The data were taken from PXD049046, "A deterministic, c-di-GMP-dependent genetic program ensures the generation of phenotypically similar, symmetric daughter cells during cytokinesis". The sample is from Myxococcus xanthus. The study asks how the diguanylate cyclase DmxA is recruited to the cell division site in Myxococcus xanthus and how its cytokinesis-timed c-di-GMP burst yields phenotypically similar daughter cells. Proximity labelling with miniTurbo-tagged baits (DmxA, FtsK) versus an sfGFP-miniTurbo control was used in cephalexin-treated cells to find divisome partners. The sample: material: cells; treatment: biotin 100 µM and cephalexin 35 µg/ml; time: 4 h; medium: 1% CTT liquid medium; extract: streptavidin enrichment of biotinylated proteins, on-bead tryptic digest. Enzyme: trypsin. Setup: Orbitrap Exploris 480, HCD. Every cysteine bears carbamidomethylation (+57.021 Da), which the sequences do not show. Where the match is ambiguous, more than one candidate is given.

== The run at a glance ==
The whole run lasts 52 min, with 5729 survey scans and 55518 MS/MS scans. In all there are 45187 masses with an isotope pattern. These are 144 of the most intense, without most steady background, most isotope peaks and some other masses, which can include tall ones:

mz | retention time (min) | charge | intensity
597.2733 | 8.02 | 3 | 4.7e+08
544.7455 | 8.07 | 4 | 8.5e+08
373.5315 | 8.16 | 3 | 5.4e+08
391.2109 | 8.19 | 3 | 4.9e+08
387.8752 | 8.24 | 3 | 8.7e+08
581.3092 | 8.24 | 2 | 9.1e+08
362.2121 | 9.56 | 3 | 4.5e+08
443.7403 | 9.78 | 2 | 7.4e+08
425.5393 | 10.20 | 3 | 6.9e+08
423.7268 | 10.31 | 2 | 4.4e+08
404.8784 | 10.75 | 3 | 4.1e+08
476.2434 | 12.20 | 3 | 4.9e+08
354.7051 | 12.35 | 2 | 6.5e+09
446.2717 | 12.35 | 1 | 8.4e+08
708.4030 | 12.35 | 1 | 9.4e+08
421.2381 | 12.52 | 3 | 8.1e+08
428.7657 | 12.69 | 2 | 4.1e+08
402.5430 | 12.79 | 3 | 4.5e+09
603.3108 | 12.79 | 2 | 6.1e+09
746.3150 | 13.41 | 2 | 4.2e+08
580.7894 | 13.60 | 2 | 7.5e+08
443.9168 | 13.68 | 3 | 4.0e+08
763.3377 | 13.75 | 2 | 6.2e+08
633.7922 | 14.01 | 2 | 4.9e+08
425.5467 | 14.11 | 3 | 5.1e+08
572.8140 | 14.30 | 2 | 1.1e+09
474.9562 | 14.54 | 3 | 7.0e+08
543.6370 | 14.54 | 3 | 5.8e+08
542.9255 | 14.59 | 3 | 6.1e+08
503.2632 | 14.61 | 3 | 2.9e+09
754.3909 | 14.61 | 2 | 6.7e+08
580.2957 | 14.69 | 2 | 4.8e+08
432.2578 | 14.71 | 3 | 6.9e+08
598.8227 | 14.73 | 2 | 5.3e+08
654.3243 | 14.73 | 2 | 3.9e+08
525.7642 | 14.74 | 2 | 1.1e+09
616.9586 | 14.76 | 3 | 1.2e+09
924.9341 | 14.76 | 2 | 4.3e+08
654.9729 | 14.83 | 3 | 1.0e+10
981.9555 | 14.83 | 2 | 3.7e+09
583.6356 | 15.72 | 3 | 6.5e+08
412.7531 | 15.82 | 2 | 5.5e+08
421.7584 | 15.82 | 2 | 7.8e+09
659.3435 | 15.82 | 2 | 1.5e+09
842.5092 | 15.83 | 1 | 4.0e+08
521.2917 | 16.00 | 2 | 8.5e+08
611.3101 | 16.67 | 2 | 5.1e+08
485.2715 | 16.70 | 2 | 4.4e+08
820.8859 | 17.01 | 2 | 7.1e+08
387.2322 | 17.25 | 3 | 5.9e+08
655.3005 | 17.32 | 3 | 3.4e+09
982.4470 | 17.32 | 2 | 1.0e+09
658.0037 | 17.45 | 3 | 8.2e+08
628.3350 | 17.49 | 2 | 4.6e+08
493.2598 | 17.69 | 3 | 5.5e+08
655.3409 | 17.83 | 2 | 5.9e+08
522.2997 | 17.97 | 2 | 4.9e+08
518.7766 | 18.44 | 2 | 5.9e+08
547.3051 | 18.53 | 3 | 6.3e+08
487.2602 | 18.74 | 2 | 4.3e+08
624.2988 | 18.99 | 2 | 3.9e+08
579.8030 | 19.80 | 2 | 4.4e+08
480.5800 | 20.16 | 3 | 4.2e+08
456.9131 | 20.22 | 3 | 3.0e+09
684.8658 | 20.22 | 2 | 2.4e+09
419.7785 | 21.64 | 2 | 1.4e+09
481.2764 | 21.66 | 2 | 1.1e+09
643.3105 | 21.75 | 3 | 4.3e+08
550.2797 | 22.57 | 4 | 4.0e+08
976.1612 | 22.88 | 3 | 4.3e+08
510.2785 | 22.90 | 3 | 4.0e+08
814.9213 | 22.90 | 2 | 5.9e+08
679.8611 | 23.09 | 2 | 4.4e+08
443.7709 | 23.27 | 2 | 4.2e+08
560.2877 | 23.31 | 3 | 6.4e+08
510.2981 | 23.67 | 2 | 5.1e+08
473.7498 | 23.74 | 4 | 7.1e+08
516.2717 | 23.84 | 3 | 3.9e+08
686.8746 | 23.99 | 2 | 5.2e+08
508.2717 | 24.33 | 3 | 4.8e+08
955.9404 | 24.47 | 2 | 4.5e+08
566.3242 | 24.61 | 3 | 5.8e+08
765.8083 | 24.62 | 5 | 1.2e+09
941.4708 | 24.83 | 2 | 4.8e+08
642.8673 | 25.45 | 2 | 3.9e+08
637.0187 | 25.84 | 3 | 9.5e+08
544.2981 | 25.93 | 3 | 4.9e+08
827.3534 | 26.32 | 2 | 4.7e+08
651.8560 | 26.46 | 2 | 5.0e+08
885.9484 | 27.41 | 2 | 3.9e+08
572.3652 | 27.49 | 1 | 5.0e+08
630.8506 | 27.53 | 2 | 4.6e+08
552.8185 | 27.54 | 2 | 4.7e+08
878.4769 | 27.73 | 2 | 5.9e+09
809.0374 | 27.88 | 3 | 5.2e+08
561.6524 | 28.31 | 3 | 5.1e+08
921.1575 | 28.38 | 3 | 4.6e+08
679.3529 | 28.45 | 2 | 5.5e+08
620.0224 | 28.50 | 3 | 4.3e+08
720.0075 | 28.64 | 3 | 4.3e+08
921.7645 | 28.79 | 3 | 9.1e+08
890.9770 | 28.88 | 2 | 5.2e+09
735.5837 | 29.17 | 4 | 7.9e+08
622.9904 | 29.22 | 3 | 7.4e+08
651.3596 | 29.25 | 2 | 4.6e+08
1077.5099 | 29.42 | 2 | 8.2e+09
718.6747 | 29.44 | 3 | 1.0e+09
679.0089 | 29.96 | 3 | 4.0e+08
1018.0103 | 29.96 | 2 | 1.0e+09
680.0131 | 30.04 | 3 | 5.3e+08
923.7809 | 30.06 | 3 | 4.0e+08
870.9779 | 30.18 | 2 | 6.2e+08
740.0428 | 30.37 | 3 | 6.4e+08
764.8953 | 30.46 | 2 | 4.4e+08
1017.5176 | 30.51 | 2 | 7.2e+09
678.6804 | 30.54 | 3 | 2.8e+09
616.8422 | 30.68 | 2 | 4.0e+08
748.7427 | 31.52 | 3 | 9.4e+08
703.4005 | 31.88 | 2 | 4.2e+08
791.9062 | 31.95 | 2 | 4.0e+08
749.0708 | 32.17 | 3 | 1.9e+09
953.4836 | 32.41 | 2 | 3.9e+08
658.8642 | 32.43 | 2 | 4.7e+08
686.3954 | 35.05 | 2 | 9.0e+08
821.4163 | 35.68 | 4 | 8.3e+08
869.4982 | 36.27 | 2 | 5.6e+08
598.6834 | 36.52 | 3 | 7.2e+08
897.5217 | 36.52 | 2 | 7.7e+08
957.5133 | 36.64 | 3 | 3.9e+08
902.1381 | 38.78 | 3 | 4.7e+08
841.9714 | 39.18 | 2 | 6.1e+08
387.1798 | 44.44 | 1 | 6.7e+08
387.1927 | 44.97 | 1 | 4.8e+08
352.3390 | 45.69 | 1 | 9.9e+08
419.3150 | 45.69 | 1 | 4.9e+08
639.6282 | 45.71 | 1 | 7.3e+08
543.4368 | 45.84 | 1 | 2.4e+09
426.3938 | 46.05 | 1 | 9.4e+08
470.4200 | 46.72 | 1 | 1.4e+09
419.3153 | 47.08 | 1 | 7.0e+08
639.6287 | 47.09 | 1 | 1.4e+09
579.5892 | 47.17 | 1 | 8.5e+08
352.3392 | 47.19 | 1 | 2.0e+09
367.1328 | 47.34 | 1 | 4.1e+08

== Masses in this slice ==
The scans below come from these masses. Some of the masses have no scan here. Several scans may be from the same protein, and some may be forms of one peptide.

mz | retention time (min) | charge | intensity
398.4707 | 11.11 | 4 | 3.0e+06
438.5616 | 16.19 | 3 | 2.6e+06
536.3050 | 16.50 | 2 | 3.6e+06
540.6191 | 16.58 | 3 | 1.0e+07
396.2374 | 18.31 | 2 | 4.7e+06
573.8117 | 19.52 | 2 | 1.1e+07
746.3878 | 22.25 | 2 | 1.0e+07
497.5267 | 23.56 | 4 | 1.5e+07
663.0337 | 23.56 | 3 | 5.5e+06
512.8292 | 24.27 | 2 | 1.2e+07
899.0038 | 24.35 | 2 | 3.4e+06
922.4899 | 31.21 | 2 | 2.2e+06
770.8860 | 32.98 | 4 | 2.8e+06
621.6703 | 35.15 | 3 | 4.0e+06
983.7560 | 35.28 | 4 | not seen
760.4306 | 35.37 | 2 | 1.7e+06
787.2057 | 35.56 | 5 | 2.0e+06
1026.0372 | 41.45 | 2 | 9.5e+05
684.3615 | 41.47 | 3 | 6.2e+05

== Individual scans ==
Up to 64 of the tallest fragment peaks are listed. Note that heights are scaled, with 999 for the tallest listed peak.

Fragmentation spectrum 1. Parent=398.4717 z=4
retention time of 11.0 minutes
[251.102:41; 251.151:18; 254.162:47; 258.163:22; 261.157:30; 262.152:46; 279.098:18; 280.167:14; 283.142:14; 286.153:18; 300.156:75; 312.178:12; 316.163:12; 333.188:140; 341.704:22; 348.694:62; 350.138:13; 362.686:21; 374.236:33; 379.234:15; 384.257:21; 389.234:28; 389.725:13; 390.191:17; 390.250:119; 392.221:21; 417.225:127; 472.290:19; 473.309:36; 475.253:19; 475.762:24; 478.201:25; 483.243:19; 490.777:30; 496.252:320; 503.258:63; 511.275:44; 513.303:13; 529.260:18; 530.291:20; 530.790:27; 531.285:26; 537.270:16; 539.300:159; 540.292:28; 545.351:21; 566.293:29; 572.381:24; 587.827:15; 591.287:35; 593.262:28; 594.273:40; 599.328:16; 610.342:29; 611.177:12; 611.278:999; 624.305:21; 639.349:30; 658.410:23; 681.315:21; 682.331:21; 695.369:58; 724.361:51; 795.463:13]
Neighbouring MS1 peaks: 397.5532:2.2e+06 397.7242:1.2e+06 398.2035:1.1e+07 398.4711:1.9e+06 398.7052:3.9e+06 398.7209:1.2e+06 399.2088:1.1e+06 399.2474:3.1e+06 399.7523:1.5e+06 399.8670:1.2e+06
Suggested sequence: no confident match
A peptide near this m/z would explain some peaks: ALDYASR (2+, m/z 398.20): 262.152 -> y2; 300.156 -> b3; 333.188 -> y3; 496.252 -> y4; 611.278 -> y5; 724.361 -> y6

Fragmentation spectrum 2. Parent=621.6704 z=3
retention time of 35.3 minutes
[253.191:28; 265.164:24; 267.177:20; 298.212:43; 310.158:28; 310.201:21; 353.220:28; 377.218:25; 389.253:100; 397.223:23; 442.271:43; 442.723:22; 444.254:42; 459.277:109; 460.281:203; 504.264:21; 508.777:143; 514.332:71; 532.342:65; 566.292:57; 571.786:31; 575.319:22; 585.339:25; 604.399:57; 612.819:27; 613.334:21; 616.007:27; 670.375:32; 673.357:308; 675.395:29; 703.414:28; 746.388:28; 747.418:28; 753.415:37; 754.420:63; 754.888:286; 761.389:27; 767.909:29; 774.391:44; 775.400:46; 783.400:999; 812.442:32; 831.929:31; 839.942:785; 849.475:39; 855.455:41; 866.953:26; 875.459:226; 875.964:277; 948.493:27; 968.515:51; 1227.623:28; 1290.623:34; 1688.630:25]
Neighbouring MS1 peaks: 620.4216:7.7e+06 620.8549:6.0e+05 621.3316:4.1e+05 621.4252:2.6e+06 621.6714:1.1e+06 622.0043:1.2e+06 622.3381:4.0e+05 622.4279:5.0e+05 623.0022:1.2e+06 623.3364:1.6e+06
Suggested sequence: LALGYTLDELRNDITR [near certain, 99%]
From: Carbamoyl phosphate synthase large chain (carB, Q1D6Y8)
Peaks accounted for: 298.212 -> b3; 389.253 -> y3; 444.254 -> y7^2; 508.777 -> y8^2; 566.292 -> y9^2; 673.357 -> y11^2; 754.888 -> y12^2; 774.391 -> y13-18^2; 783.400 -> y13^2; 839.942 -> y14^2; 866.953 -> y15-17^2; 875.459 -> y15^2; 875.964 -> y15^2 iso1; 1227.623 -> y10-17

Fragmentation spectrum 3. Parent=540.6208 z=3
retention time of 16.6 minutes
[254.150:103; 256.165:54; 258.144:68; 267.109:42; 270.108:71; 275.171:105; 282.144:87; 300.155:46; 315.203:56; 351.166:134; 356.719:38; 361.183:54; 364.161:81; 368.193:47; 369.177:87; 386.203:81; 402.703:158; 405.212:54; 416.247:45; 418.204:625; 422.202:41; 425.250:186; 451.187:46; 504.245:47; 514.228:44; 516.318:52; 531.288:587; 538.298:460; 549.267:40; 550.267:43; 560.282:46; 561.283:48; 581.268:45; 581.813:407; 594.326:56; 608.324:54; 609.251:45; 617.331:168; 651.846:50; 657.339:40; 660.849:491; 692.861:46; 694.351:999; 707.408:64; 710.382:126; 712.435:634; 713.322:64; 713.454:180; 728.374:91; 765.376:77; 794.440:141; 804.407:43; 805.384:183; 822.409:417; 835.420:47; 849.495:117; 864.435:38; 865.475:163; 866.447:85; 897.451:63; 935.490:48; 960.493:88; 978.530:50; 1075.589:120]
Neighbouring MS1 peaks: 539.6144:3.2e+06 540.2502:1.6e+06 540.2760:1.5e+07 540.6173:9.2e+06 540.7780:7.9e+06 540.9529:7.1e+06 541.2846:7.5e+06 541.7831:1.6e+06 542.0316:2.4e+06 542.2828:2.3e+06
Suggested sequence: EAVSASPEHPVLIDR [very likely, 90%]
From: Carbamoyl phosphate synthase large chain (carB, Q1D6Y8)
Peaks accounted for: 282.144 -> b3-18; 300.155 -> b3; 356.719 -> y6^2; 364.161 -> int(PEH); 369.177 -> b4-18; 386.203 -> y3-17; 416.247 -> y7-18^2; 425.250 -> y7^2; 516.318 -> y4; 538.298 -> y9^2; 560.282 -> int(PEHPV); 581.813 -> y10^2; 608.324 -> y11-18^2; 617.331 -> y11^2; 651.846 -> y12-18^2; 660.849 -> y12^2; 710.382 -> y13^2; 712.435 -> y6; 849.495 -> y7; 978.530 -> y8; 1075.589 -> y9
Likely co-fragmented peptide: GSLQYLGEGR (2+, m/z 540.28): 258.144 -> b3; 361.183 -> y3; 418.204 -> y4; 531.288 -> y5; 549.267 -> b5; 694.351 -> y6; 822.409 -> y7; 935.490 -> y8

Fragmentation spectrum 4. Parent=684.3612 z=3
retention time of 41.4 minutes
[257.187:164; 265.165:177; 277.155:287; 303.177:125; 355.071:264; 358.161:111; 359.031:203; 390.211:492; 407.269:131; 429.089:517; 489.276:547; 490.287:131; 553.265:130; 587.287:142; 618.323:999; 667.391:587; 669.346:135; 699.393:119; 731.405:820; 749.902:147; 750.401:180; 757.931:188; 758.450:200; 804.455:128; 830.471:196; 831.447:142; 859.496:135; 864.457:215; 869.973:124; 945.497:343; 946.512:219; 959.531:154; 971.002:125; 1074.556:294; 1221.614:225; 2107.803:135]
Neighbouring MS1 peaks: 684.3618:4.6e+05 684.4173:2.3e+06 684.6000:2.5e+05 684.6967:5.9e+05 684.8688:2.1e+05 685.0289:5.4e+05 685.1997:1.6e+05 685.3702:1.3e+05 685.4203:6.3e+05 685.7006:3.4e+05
Suggested sequence: LYFEPLTIEDVLEVSQR [near certain, 99%]
From: Carbamoyl phosphate synthase large chain (carB, Q1D6Y8)
Peaks accounted for: 277.155 -> b2; 303.177 -> y2; 358.161 -> int(IED); 390.211 -> y3; 489.276 -> y4; 553.265 -> b4; 618.323 -> y5; 669.346 -> int(PLTIED); 731.405 -> y6; 749.902 -> y13^2; 750.401 -> y13^2 iso1; 830.471 -> y7; 864.457 -> b7; 945.497 -> y8; 959.531 -> b8-18; 1074.556 -> y9; 1221.614 -> b10

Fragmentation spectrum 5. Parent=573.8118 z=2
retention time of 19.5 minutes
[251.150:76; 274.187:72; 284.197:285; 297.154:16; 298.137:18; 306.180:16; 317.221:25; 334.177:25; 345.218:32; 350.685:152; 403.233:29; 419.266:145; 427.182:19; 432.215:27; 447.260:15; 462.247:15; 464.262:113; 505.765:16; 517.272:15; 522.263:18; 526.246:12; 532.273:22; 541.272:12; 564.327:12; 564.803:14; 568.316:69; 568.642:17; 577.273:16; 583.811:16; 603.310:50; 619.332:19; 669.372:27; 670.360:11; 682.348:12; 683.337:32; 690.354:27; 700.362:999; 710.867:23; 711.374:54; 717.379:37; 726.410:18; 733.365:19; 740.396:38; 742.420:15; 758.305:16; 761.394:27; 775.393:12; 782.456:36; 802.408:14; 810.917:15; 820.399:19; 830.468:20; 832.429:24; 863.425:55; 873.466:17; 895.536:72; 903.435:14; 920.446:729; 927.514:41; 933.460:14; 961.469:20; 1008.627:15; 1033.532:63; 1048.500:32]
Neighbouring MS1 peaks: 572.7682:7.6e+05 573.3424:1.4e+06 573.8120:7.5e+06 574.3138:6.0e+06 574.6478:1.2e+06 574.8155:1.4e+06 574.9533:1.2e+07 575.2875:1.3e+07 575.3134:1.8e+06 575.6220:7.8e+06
Suggested sequence: LLGYPAEEVR [near certain, 99%]
From: Carbamoyl phosphate synthase large chain (carB, Q1D6Y8)
Peaks accounted for: 274.187 -> y2; 284.197 -> b3; 298.137 -> int(PAE); 334.177 -> int(LGY); 350.685 -> y6^2; 403.233 -> y3; 419.266 -> a4; 427.182 -> int(PAEE); 432.215 -> y7^2; 447.260 -> b4; 517.272 -> y9^2; 532.273 -> y4; 564.803 -> p-18^2; 603.310 -> y5; 682.348 -> y6-18; 683.337 -> y6-17; 700.362 -> y6; 863.425 -> y7; 920.446 -> y8; 1033.532 -> y9

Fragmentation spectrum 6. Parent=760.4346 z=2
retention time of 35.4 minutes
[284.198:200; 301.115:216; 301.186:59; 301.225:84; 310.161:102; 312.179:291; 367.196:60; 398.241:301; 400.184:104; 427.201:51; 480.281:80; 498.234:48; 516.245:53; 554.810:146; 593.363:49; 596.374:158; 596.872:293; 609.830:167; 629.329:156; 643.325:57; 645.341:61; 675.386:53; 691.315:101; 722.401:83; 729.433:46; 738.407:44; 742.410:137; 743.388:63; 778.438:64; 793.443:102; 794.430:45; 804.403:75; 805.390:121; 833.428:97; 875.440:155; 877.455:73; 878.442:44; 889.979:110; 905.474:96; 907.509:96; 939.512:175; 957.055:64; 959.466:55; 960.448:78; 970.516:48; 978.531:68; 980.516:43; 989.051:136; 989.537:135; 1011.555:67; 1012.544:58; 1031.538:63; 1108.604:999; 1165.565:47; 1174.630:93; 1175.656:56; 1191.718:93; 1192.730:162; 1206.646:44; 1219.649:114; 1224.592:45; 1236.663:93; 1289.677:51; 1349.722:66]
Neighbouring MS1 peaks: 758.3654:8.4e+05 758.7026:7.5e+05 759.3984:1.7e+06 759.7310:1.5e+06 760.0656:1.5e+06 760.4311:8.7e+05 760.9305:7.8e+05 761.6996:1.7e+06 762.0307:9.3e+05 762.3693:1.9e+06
Suggested sequence: AVIQPAFAELLYGK [very likely, 90%]
From: tRNA (guanine-N(7)-)-methyltransferase (trmB, Q1D096)
Peaks accounted for: 284.198 -> b3; 367.196 -> y3; 480.281 -> y4; 516.245 -> int(PAFAE); 554.810 -> y10^2; 593.363 -> y5; 609.830 -> y11-18^2; 629.329 -> int(PAFAEL); 675.386 -> y12^2; 722.401 -> y6; 793.443 -> y7; 1011.555 -> y9; 1108.604 -> y10; 1219.649 -> y11-17; 1236.663 -> y11; 1349.722 -> y12
Likely co-fragmented peptide: DGQVVIRPIM(+15.99)YIALTYDHR (3+, m/z 759.40): 301.115 -> b3; 312.179 -> y2; 400.184 -> b4; 691.315 -> y5; 804.403 -> y6; 875.440 -> y7

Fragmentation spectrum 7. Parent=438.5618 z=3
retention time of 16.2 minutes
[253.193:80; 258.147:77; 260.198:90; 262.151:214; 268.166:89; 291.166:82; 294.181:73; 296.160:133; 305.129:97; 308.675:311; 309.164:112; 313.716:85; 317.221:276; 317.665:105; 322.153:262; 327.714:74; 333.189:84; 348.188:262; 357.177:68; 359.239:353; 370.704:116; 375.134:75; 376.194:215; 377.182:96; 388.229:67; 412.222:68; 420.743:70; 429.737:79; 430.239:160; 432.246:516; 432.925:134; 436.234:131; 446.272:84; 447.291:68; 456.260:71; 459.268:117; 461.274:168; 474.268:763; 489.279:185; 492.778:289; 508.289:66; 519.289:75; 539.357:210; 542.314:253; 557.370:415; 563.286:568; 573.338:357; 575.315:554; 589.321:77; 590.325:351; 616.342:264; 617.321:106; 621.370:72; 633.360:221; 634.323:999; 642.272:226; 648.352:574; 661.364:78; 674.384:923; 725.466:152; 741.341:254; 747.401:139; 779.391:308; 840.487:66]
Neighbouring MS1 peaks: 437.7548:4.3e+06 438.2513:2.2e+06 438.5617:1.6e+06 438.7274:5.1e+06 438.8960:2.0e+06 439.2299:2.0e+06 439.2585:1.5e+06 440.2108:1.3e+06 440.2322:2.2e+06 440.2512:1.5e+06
Suggested sequence: DDDKPAVVDLAR [near certain, 99%]
From: Carbamoyl phosphate synthase large chain (carB, Q1D6Y8)
Peaks accounted for: 359.239 -> y3; 420.743 -> y8^2; 456.260 -> y4-18; 474.268 -> y4; 542.314 -> y10^2; 573.338 -> y5; 642.272 -> b6; 741.341 -> b7; 840.487 -> y8
Likely co-fragmented peptide: ELAMDGIK (2+, m/z 438.73): 260.198 -> y2; 317.221 -> y3; 432.246 -> y4; 563.286 -> y5; 634.323 -> y6

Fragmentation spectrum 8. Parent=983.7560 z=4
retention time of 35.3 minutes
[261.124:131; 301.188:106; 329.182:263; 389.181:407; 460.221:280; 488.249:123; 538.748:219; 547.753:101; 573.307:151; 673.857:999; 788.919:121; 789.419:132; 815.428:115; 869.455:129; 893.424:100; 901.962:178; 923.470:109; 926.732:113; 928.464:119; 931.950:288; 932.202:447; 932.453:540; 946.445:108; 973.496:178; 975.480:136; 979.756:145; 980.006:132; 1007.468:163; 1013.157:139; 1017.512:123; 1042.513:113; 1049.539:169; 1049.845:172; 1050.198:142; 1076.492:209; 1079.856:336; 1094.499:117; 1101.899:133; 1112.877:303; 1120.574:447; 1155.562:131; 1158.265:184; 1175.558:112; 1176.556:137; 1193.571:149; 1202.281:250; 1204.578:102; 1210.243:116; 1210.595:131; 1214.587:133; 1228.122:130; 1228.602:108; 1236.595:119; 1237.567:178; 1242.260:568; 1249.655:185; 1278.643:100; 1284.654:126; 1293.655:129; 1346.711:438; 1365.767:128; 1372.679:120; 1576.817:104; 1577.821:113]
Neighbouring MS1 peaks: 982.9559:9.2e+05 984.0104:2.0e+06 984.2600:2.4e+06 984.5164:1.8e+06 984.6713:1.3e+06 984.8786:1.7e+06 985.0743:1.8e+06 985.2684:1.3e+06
Suggested sequence: TGAVMIGGVLEHIQEAGVHSGDAAATLPPHSLSPDLVER [toss-up, 60%]
From: Carbamoyl phosphate synthase large chain (carB, Q1D6Y8), if the peptide is right
Peaks accounted for: 301.188 -> a4; 329.182 -> b4; 460.221 -> b5; 573.307 -> b6; 673.857 -> y12^2; 815.428 -> y7; 973.496 -> y19^2; 1049.539 -> y30^3; 1120.574 -> y33^3; 1158.265 -> y34^3; 1228.602 -> b26-17^2; 1249.655 -> y11; 1284.654 -> b27-18^2; 1293.655 -> b27^2; 1346.711 -> y12

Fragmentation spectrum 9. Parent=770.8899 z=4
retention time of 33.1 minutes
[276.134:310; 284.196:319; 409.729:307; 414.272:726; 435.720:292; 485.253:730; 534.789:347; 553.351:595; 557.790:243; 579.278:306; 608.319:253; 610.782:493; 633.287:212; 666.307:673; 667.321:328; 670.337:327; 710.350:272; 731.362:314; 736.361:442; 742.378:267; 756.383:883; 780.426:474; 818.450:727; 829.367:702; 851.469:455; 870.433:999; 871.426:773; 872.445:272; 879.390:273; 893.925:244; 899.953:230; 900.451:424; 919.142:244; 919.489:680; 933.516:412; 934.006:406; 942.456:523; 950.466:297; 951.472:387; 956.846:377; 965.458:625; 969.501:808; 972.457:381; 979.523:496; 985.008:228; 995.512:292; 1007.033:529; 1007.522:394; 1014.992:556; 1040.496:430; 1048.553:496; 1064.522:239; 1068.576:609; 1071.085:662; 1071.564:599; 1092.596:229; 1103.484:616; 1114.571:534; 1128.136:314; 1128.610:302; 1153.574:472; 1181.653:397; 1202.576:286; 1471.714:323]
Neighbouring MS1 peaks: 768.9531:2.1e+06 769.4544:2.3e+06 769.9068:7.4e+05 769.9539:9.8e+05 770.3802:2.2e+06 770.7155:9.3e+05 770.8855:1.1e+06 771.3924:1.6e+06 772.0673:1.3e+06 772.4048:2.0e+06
Suggested sequence: ALRDEGVEVVLLNSNPATVMTDPEFAHR [very likely, 90%]
From: Carbamoyl phosphate synthase large chain (carB, Q1D6Y8)
Peaks accounted for: 435.720 -> b8^2; 485.253 -> b9^2; 534.789 -> b10^2; 736.361 -> y13^2; 756.383 -> y6; 870.433 -> b8; 893.925 -> y16^2; 950.466 -> y17^2; 951.472 -> b9-18; 969.501 -> b9; 972.457 -> y8; 1068.576 -> b10; 1103.484 -> y9; 1181.653 -> b11; 1202.576 -> y10; 1471.714 -> y13
Likely co-fragmented peptide: LAVVMGHSHCGAIQATLDYLR (3+, m/z 771.39): 284.196 -> b3; 780.426 -> y6; 851.469 -> y7; 979.523 -> y8

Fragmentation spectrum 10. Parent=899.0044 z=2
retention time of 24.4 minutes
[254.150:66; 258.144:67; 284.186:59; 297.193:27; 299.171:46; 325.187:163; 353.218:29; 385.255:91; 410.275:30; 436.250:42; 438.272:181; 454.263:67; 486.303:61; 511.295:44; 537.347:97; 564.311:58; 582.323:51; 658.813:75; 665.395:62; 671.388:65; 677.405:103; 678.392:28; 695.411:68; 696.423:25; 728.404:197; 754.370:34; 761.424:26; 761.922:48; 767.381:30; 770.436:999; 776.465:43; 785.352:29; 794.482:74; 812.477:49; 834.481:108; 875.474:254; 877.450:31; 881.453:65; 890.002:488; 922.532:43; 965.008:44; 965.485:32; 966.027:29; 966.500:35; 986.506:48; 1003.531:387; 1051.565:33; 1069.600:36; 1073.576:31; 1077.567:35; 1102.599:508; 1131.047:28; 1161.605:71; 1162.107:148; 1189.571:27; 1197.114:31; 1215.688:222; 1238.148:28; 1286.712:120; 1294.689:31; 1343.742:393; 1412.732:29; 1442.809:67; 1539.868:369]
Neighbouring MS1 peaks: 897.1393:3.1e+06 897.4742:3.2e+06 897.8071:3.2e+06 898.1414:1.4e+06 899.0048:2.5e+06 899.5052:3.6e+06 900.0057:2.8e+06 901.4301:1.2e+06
Suggested sequence: EKPVGAIVQFGGQTPLR [near certain, 99%]
From: Carbamoyl phosphate synthase large chain (carB, Q1D6Y8)
Peaks accounted for: 254.150 -> int(PVG); 258.144 -> b2; 325.187 -> int(PVGA); 385.255 -> y3; 436.250 -> b4-18; 438.272 -> int(PVGAI); 454.263 -> b4; 486.303 -> y4; 564.311 -> b6-18; 582.323 -> b6; 671.388 -> y6; 677.405 -> b7-18; 695.411 -> b7; 728.404 -> y7; 761.424 -> y15-18^2; 761.922 -> y15-17^2; 770.436 -> y15^2; 776.465 -> b8-18; 794.482 -> b8; 834.481 -> y16^2; 875.474 -> y8; 890.002 -> p-18^2; 922.532 -> b9; 986.506 -> y9-17; 1003.531 -> y9; 1069.600 -> b10; 1102.599 -> y10; 1215.688 -> y11; 1286.712 -> y12; 1294.689 -> b13-17; 1343.742 -> y13; 1412.732 -> b14; 1442.809 -> y14; 1539.868 -> y15

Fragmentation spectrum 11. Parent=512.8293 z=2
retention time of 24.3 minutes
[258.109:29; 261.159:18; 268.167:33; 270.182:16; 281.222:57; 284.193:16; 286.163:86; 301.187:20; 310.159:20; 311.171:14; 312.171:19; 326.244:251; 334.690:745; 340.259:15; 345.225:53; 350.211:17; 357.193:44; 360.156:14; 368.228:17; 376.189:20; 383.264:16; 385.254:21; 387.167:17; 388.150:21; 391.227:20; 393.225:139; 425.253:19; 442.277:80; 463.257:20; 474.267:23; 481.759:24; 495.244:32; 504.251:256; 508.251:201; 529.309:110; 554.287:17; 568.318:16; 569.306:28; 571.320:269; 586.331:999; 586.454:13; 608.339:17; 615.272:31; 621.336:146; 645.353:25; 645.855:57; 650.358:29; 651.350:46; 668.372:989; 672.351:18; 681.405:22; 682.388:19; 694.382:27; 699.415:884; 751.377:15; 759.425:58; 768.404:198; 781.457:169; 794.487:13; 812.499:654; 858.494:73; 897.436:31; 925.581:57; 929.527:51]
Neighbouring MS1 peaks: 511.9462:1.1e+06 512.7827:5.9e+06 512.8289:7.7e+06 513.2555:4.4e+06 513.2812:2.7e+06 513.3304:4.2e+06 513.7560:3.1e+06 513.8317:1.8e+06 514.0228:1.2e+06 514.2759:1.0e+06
Suggested sequence: VLILGSGPIR [near certain, 99%]
From: Carbamoyl phosphate synthase large chain (carB, Q1D6Y8)
Peaks accounted for: 268.167 -> int(GPI); 326.244 -> b3; 340.259 -> int(LIL); 350.211 -> y7^2; 368.228 -> y3-17; 385.254 -> y3; 425.253 -> y4-17; 442.277 -> y4; 529.309 -> y5; 568.318 -> y6-18; 569.306 -> y6-17; 586.331 -> y6; 681.405 -> y7-18; 682.388 -> y7-17; 699.415 -> y7; 794.487 -> y8-18; 812.499 -> y8; 925.581 -> y9
Likely co-fragmented peptide: GWLPPEGLR (2+, m/z 512.78): 345.225 -> y3; 357.193 -> b3; 474.267 -> y4; 571.320 -> y5; 668.372 -> y6; 781.457 -> y7

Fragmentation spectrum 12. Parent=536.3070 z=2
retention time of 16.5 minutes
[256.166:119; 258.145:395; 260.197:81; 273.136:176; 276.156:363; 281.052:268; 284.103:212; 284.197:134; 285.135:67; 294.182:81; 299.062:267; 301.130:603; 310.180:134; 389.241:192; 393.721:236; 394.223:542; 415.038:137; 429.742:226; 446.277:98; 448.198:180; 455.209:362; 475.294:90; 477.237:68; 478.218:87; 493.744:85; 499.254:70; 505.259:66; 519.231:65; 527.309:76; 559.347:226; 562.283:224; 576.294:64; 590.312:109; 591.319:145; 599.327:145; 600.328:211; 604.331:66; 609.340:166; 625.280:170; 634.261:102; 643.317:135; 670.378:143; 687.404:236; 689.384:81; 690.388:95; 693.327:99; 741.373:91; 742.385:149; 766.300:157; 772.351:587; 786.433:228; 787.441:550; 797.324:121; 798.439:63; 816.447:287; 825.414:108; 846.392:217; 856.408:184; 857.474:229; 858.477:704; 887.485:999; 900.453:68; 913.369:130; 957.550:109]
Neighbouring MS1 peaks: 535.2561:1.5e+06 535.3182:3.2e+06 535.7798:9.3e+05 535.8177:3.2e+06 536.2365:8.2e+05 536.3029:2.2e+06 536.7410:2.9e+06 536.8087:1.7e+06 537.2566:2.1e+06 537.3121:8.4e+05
Suggested sequence: ALAEQGILEK [near certain, 99%]
From: Carbamoyl phosphate synthase large chain (carB, Q1D6Y8)
Peaks accounted for: 256.166 -> b3; 258.145 -> y2-18; 276.156 -> y2; 284.197 -> int(GIL); 389.241 -> y3; 559.347 -> y5; 670.378 -> y6-17; 687.404 -> y6; 798.439 -> y7-18; 816.447 -> y7; 887.485 -> y8
Likely co-fragmented peptide: YHFFSDEK (2+, m/z 536.74): 301.130 -> b2; 448.198 -> b3; 478.218 -> y4; 625.280 -> y5; 772.351 -> y6; 797.324 -> b6

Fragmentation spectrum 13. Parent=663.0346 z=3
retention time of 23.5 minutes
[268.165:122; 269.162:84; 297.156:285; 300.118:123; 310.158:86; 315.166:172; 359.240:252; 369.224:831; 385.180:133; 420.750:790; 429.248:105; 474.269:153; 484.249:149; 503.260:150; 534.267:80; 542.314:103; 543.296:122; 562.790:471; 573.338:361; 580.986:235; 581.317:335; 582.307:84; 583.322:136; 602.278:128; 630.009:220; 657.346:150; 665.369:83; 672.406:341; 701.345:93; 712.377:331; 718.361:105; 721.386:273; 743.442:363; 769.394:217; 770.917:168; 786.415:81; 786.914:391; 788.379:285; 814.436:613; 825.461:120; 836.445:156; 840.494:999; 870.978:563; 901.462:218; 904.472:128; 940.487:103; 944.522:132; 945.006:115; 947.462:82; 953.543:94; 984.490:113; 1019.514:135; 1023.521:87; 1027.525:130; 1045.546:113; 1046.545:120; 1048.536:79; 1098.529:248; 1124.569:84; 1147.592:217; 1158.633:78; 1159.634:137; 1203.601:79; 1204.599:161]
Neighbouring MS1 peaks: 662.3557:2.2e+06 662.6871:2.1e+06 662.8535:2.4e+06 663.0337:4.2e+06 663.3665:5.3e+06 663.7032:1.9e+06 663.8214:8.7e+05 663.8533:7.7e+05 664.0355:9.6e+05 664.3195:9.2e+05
Against scan 7, this peptide measures about 673.42 Da heavier. Recurring here: scan 7's y3, y4, y5, y8, y8^2 and y10^2.
Suggested sequence: VFISVKDDDKPAVVDLAR [near certain, 99%]
From: Carbamoyl phosphate synthase large chain (carB, Q1D6Y8)
Peaks accounted for: 268.165 -> int(PAV); 359.240 -> y3; 420.750 -> y8^2; 429.248 -> b4-18; 474.269 -> y4; 542.314 -> y10^2; 543.296 -> y15^3; 573.338 -> y5; 580.986 -> y16^3; 581.317 -> y16^3 iso1; 630.009 -> y17^3; 657.346 -> y12^2; 672.406 -> y6; 712.377 -> y13-18^2; 721.386 -> y13^2; 743.442 -> y7; 770.917 -> y14^2; 814.436 -> y15^2; 840.494 -> y8; 870.978 -> y16^2; 904.472 -> b8; 944.522 -> y17^2; 1019.514 -> b9; 1147.592 -> b10

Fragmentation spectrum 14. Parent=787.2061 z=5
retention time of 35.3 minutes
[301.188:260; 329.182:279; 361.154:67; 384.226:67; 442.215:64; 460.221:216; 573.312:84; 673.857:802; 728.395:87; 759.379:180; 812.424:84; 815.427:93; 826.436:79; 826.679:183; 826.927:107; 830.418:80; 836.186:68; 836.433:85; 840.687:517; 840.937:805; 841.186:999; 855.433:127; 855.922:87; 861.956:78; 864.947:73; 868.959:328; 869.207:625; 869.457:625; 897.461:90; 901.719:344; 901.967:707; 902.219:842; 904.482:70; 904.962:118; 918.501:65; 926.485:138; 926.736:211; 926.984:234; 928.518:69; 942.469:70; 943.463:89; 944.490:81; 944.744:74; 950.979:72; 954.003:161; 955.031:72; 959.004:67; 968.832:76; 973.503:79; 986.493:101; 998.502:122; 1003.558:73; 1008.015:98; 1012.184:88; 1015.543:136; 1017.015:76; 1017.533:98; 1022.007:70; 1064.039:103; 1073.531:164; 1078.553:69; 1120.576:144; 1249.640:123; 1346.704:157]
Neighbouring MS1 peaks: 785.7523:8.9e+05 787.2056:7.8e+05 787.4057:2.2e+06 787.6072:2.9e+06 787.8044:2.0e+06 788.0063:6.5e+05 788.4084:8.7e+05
Suggested sequence: TGAVMIGGVLEHIQEAGVHSGDAAATLPPHSLSPDLVER [very likely, 90%]
From: Carbamoyl phosphate synthase large chain (carB, Q1D6Y8)
Peaks accounted for: 301.188 -> a4; 329.182 -> b4; 442.215 -> b5-18; 460.221 -> b5; 573.312 -> b6; 673.857 -> y12^2; 728.395 -> y6; 759.379 -> b15-18^2; 815.427 -> y7; 928.518 -> y8; 968.832 -> y28^3; 973.503 -> y19^2; 998.502 -> y9-17; 1008.015 -> y20-18^2; 1015.543 -> y9; 1017.015 -> y20^2; 1120.576 -> y33^3; 1249.640 -> y11; 1346.704 -> y12

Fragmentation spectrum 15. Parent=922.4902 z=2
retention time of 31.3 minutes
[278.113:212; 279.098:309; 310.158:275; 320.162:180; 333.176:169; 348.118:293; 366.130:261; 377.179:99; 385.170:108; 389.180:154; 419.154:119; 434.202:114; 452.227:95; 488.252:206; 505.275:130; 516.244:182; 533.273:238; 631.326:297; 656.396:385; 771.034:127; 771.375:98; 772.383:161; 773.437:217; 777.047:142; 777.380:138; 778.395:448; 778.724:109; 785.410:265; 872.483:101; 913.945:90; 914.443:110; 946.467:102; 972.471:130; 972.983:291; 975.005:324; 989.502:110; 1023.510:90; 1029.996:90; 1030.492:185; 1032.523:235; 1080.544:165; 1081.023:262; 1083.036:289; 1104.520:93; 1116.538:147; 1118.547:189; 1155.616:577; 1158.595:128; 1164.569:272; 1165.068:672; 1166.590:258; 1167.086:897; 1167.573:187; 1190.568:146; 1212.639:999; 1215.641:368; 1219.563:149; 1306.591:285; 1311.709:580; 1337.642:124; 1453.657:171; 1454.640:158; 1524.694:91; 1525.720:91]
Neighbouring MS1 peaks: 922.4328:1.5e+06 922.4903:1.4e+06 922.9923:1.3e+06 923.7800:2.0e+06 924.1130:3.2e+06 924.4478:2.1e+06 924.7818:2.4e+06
Suggested sequence: GVYNVVGPGEVPLSAVMR [very likely, 90%]
From: NAD-dependent epimerase (BHS09_09270, A0A4Y6AIJ1)
Peaks accounted for: 320.162 -> b3; 377.179 -> int(VYN); 434.202 -> b4; 505.275 -> a5; 516.244 -> b5-17; 533.273 -> b5; 773.437 -> y7; 972.471 -> b10; 1155.616 -> y11; 1212.639 -> y12; 1311.709 -> y13

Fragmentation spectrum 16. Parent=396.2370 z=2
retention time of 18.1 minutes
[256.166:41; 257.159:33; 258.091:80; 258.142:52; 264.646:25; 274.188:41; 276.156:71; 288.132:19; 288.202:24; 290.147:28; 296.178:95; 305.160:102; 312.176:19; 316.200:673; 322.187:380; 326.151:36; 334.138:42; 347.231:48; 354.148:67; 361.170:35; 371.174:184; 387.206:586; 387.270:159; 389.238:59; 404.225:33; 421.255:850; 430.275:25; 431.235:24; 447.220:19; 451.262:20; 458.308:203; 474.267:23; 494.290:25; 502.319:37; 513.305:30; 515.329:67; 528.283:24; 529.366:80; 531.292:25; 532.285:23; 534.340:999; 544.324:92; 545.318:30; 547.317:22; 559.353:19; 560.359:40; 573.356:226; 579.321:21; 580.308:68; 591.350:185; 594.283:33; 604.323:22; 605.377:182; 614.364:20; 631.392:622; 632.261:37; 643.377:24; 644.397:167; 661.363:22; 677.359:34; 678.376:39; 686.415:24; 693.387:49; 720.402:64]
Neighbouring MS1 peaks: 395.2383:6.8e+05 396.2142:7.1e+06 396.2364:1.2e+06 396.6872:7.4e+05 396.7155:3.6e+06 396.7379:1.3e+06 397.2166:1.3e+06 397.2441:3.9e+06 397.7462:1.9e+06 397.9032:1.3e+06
Suggested sequence: FAALIEK [very likely, 90%]
From: Carbamoyl phosphate synthase large chain (carB, Q1D6Y8)
Peaks accounted for: 258.142 -> y2-18; 276.156 -> y2; 290.147 -> b3; 389.238 -> y3; 502.319 -> y4; 573.356 -> y5; 644.397 -> y6

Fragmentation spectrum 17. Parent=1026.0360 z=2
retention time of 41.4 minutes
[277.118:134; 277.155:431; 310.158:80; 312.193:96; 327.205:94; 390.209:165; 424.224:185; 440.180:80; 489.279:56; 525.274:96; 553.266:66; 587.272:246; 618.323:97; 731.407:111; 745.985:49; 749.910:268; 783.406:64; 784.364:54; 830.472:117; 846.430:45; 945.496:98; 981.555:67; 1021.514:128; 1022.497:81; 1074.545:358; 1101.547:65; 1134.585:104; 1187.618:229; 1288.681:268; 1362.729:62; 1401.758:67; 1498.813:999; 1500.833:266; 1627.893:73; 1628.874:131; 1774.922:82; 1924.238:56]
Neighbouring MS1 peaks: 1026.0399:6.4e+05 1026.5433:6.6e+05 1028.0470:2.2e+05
Same neutral mass as scan 4, at another charge and at about the same time. Shared peaks include that scan's y3, y4, y5, y6, y7, y8, y9 and y13^2.
Suggested sequence: LYFEPLTIEDVLEVSQR [near certain, 99%]
From: Carbamoyl phosphate synthase large chain (carB, Q1D6Y8)
Peaks accounted for: 277.118 -> int(FE); 277.155 -> b2; 312.193 -> int(PLT); 390.209 -> y3; 424.224 -> b3; 440.180 -> int(YFE); 489.279 -> y4; 525.274 -> a4; 553.266 -> b4; 618.323 -> y5; 731.407 -> y6; 749.910 -> y13^2; 830.472 -> y7; 945.496 -> y8; 1074.545 -> y9; 1187.618 -> y10; 1288.681 -> y11; 1401.758 -> y12; 1498.813 -> y13; 1774.922 -> y15

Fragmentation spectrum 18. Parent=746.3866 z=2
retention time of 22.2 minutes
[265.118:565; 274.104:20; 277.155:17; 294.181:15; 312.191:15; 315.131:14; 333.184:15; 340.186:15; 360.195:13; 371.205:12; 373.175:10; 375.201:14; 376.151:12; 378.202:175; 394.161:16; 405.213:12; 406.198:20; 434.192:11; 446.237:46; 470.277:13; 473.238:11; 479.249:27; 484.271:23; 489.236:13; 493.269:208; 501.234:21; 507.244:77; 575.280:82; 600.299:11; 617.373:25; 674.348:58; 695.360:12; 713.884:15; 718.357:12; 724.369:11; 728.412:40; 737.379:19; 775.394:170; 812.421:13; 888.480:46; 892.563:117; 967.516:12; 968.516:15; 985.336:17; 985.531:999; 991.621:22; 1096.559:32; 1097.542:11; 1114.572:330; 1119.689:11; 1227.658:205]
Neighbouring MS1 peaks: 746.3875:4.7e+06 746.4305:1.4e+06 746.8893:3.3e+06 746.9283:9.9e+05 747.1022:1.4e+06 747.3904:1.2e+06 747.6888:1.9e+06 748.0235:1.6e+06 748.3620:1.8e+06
Suggested sequence: TYIEPITVEAAER [near certain, 99%]
From: Carbamoyl phosphate synthase large chain (carB, Q1D6Y8)
Peaks accounted for: 265.118 -> b2; 277.155 -> int(YI); 294.181 -> int(PIT-18); 312.191 -> int(PIT); 340.186 -> int(IEP); 360.195 -> b3-18; 375.201 -> y3; 378.202 -> b3; 406.198 -> int(YIE); 446.237 -> y4; 479.249 -> a4; 489.236 -> b4-18; 493.269 -> y9^2; 507.244 -> b4; 575.280 -> y5; 674.348 -> y6; 737.379 -> p-18^2; 775.394 -> y7; 888.480 -> y8; 967.516 -> y9-18; 985.531 -> y9; 1096.559 -> y10-18; 1097.542 -> y10-17; 1114.572 -> y10; 1227.658 -> y11

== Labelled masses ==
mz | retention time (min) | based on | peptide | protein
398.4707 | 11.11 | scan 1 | unknown | -
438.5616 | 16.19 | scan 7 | DDDKPAVVDLAR | carB
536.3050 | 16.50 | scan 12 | ALAEQGILEK | carB
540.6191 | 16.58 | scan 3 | EAVSASPEHPVLIDR | carB
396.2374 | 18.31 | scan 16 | FAALIEK | carB
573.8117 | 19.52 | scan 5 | LLGYPAEEVR | carB
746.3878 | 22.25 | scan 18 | TYIEPITVEAAER | carB
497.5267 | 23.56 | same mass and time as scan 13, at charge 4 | VFISVKDDDKPAVVDLAR | carB
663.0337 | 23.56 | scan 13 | VFISVKDDDKPAVVDLAR | carB
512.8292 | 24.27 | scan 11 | VLILGSGPIR | carB
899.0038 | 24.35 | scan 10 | EKPVGAIVQFGGQTPLR | carB
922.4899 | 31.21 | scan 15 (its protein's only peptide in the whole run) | GVYNVVGPGEVPLSAVMR | NAD-dependent epimerase (A0A4Y6AIJ1) (rests on one peptide)
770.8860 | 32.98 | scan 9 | ALRDEGVEVVLLNSNPATVMTDPEFAHR | carB
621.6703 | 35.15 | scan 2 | LALGYTLDELRNDITR | carB
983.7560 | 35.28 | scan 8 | TGAVMIGGVLEHIQEAGVHSGDAAATLPPHSLSPDLVER (uncertain) | carB, if the peptide is right
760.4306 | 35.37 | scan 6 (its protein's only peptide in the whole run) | AVIQPAFAELLYGK | trmB (rests on one peptide)
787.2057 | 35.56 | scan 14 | TGAVMIGGVLEHIQEAGVHSGDAAATLPPHSLSPDLVER | carB
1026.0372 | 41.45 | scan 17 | LYFEPLTIEDVLEVSQR | carB
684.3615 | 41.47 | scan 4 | LYFEPLTIEDVLEVSQR | carB

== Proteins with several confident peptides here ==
- Scans 2, 3, 4, 5, 7, 9, 10, 11, 12, 13, 14, 16, 17 and 18: 13 peptides of Carbamoyl phosphate synthase large chain (carB, Q1D6Y8). These scans cover residues 36-76, 101-110, 326-341, 506-515, 562-571, 616-649, 678-684, 740-754, 771-809 and 946-963 of its 1083 residues. Scan 8 may belong here too.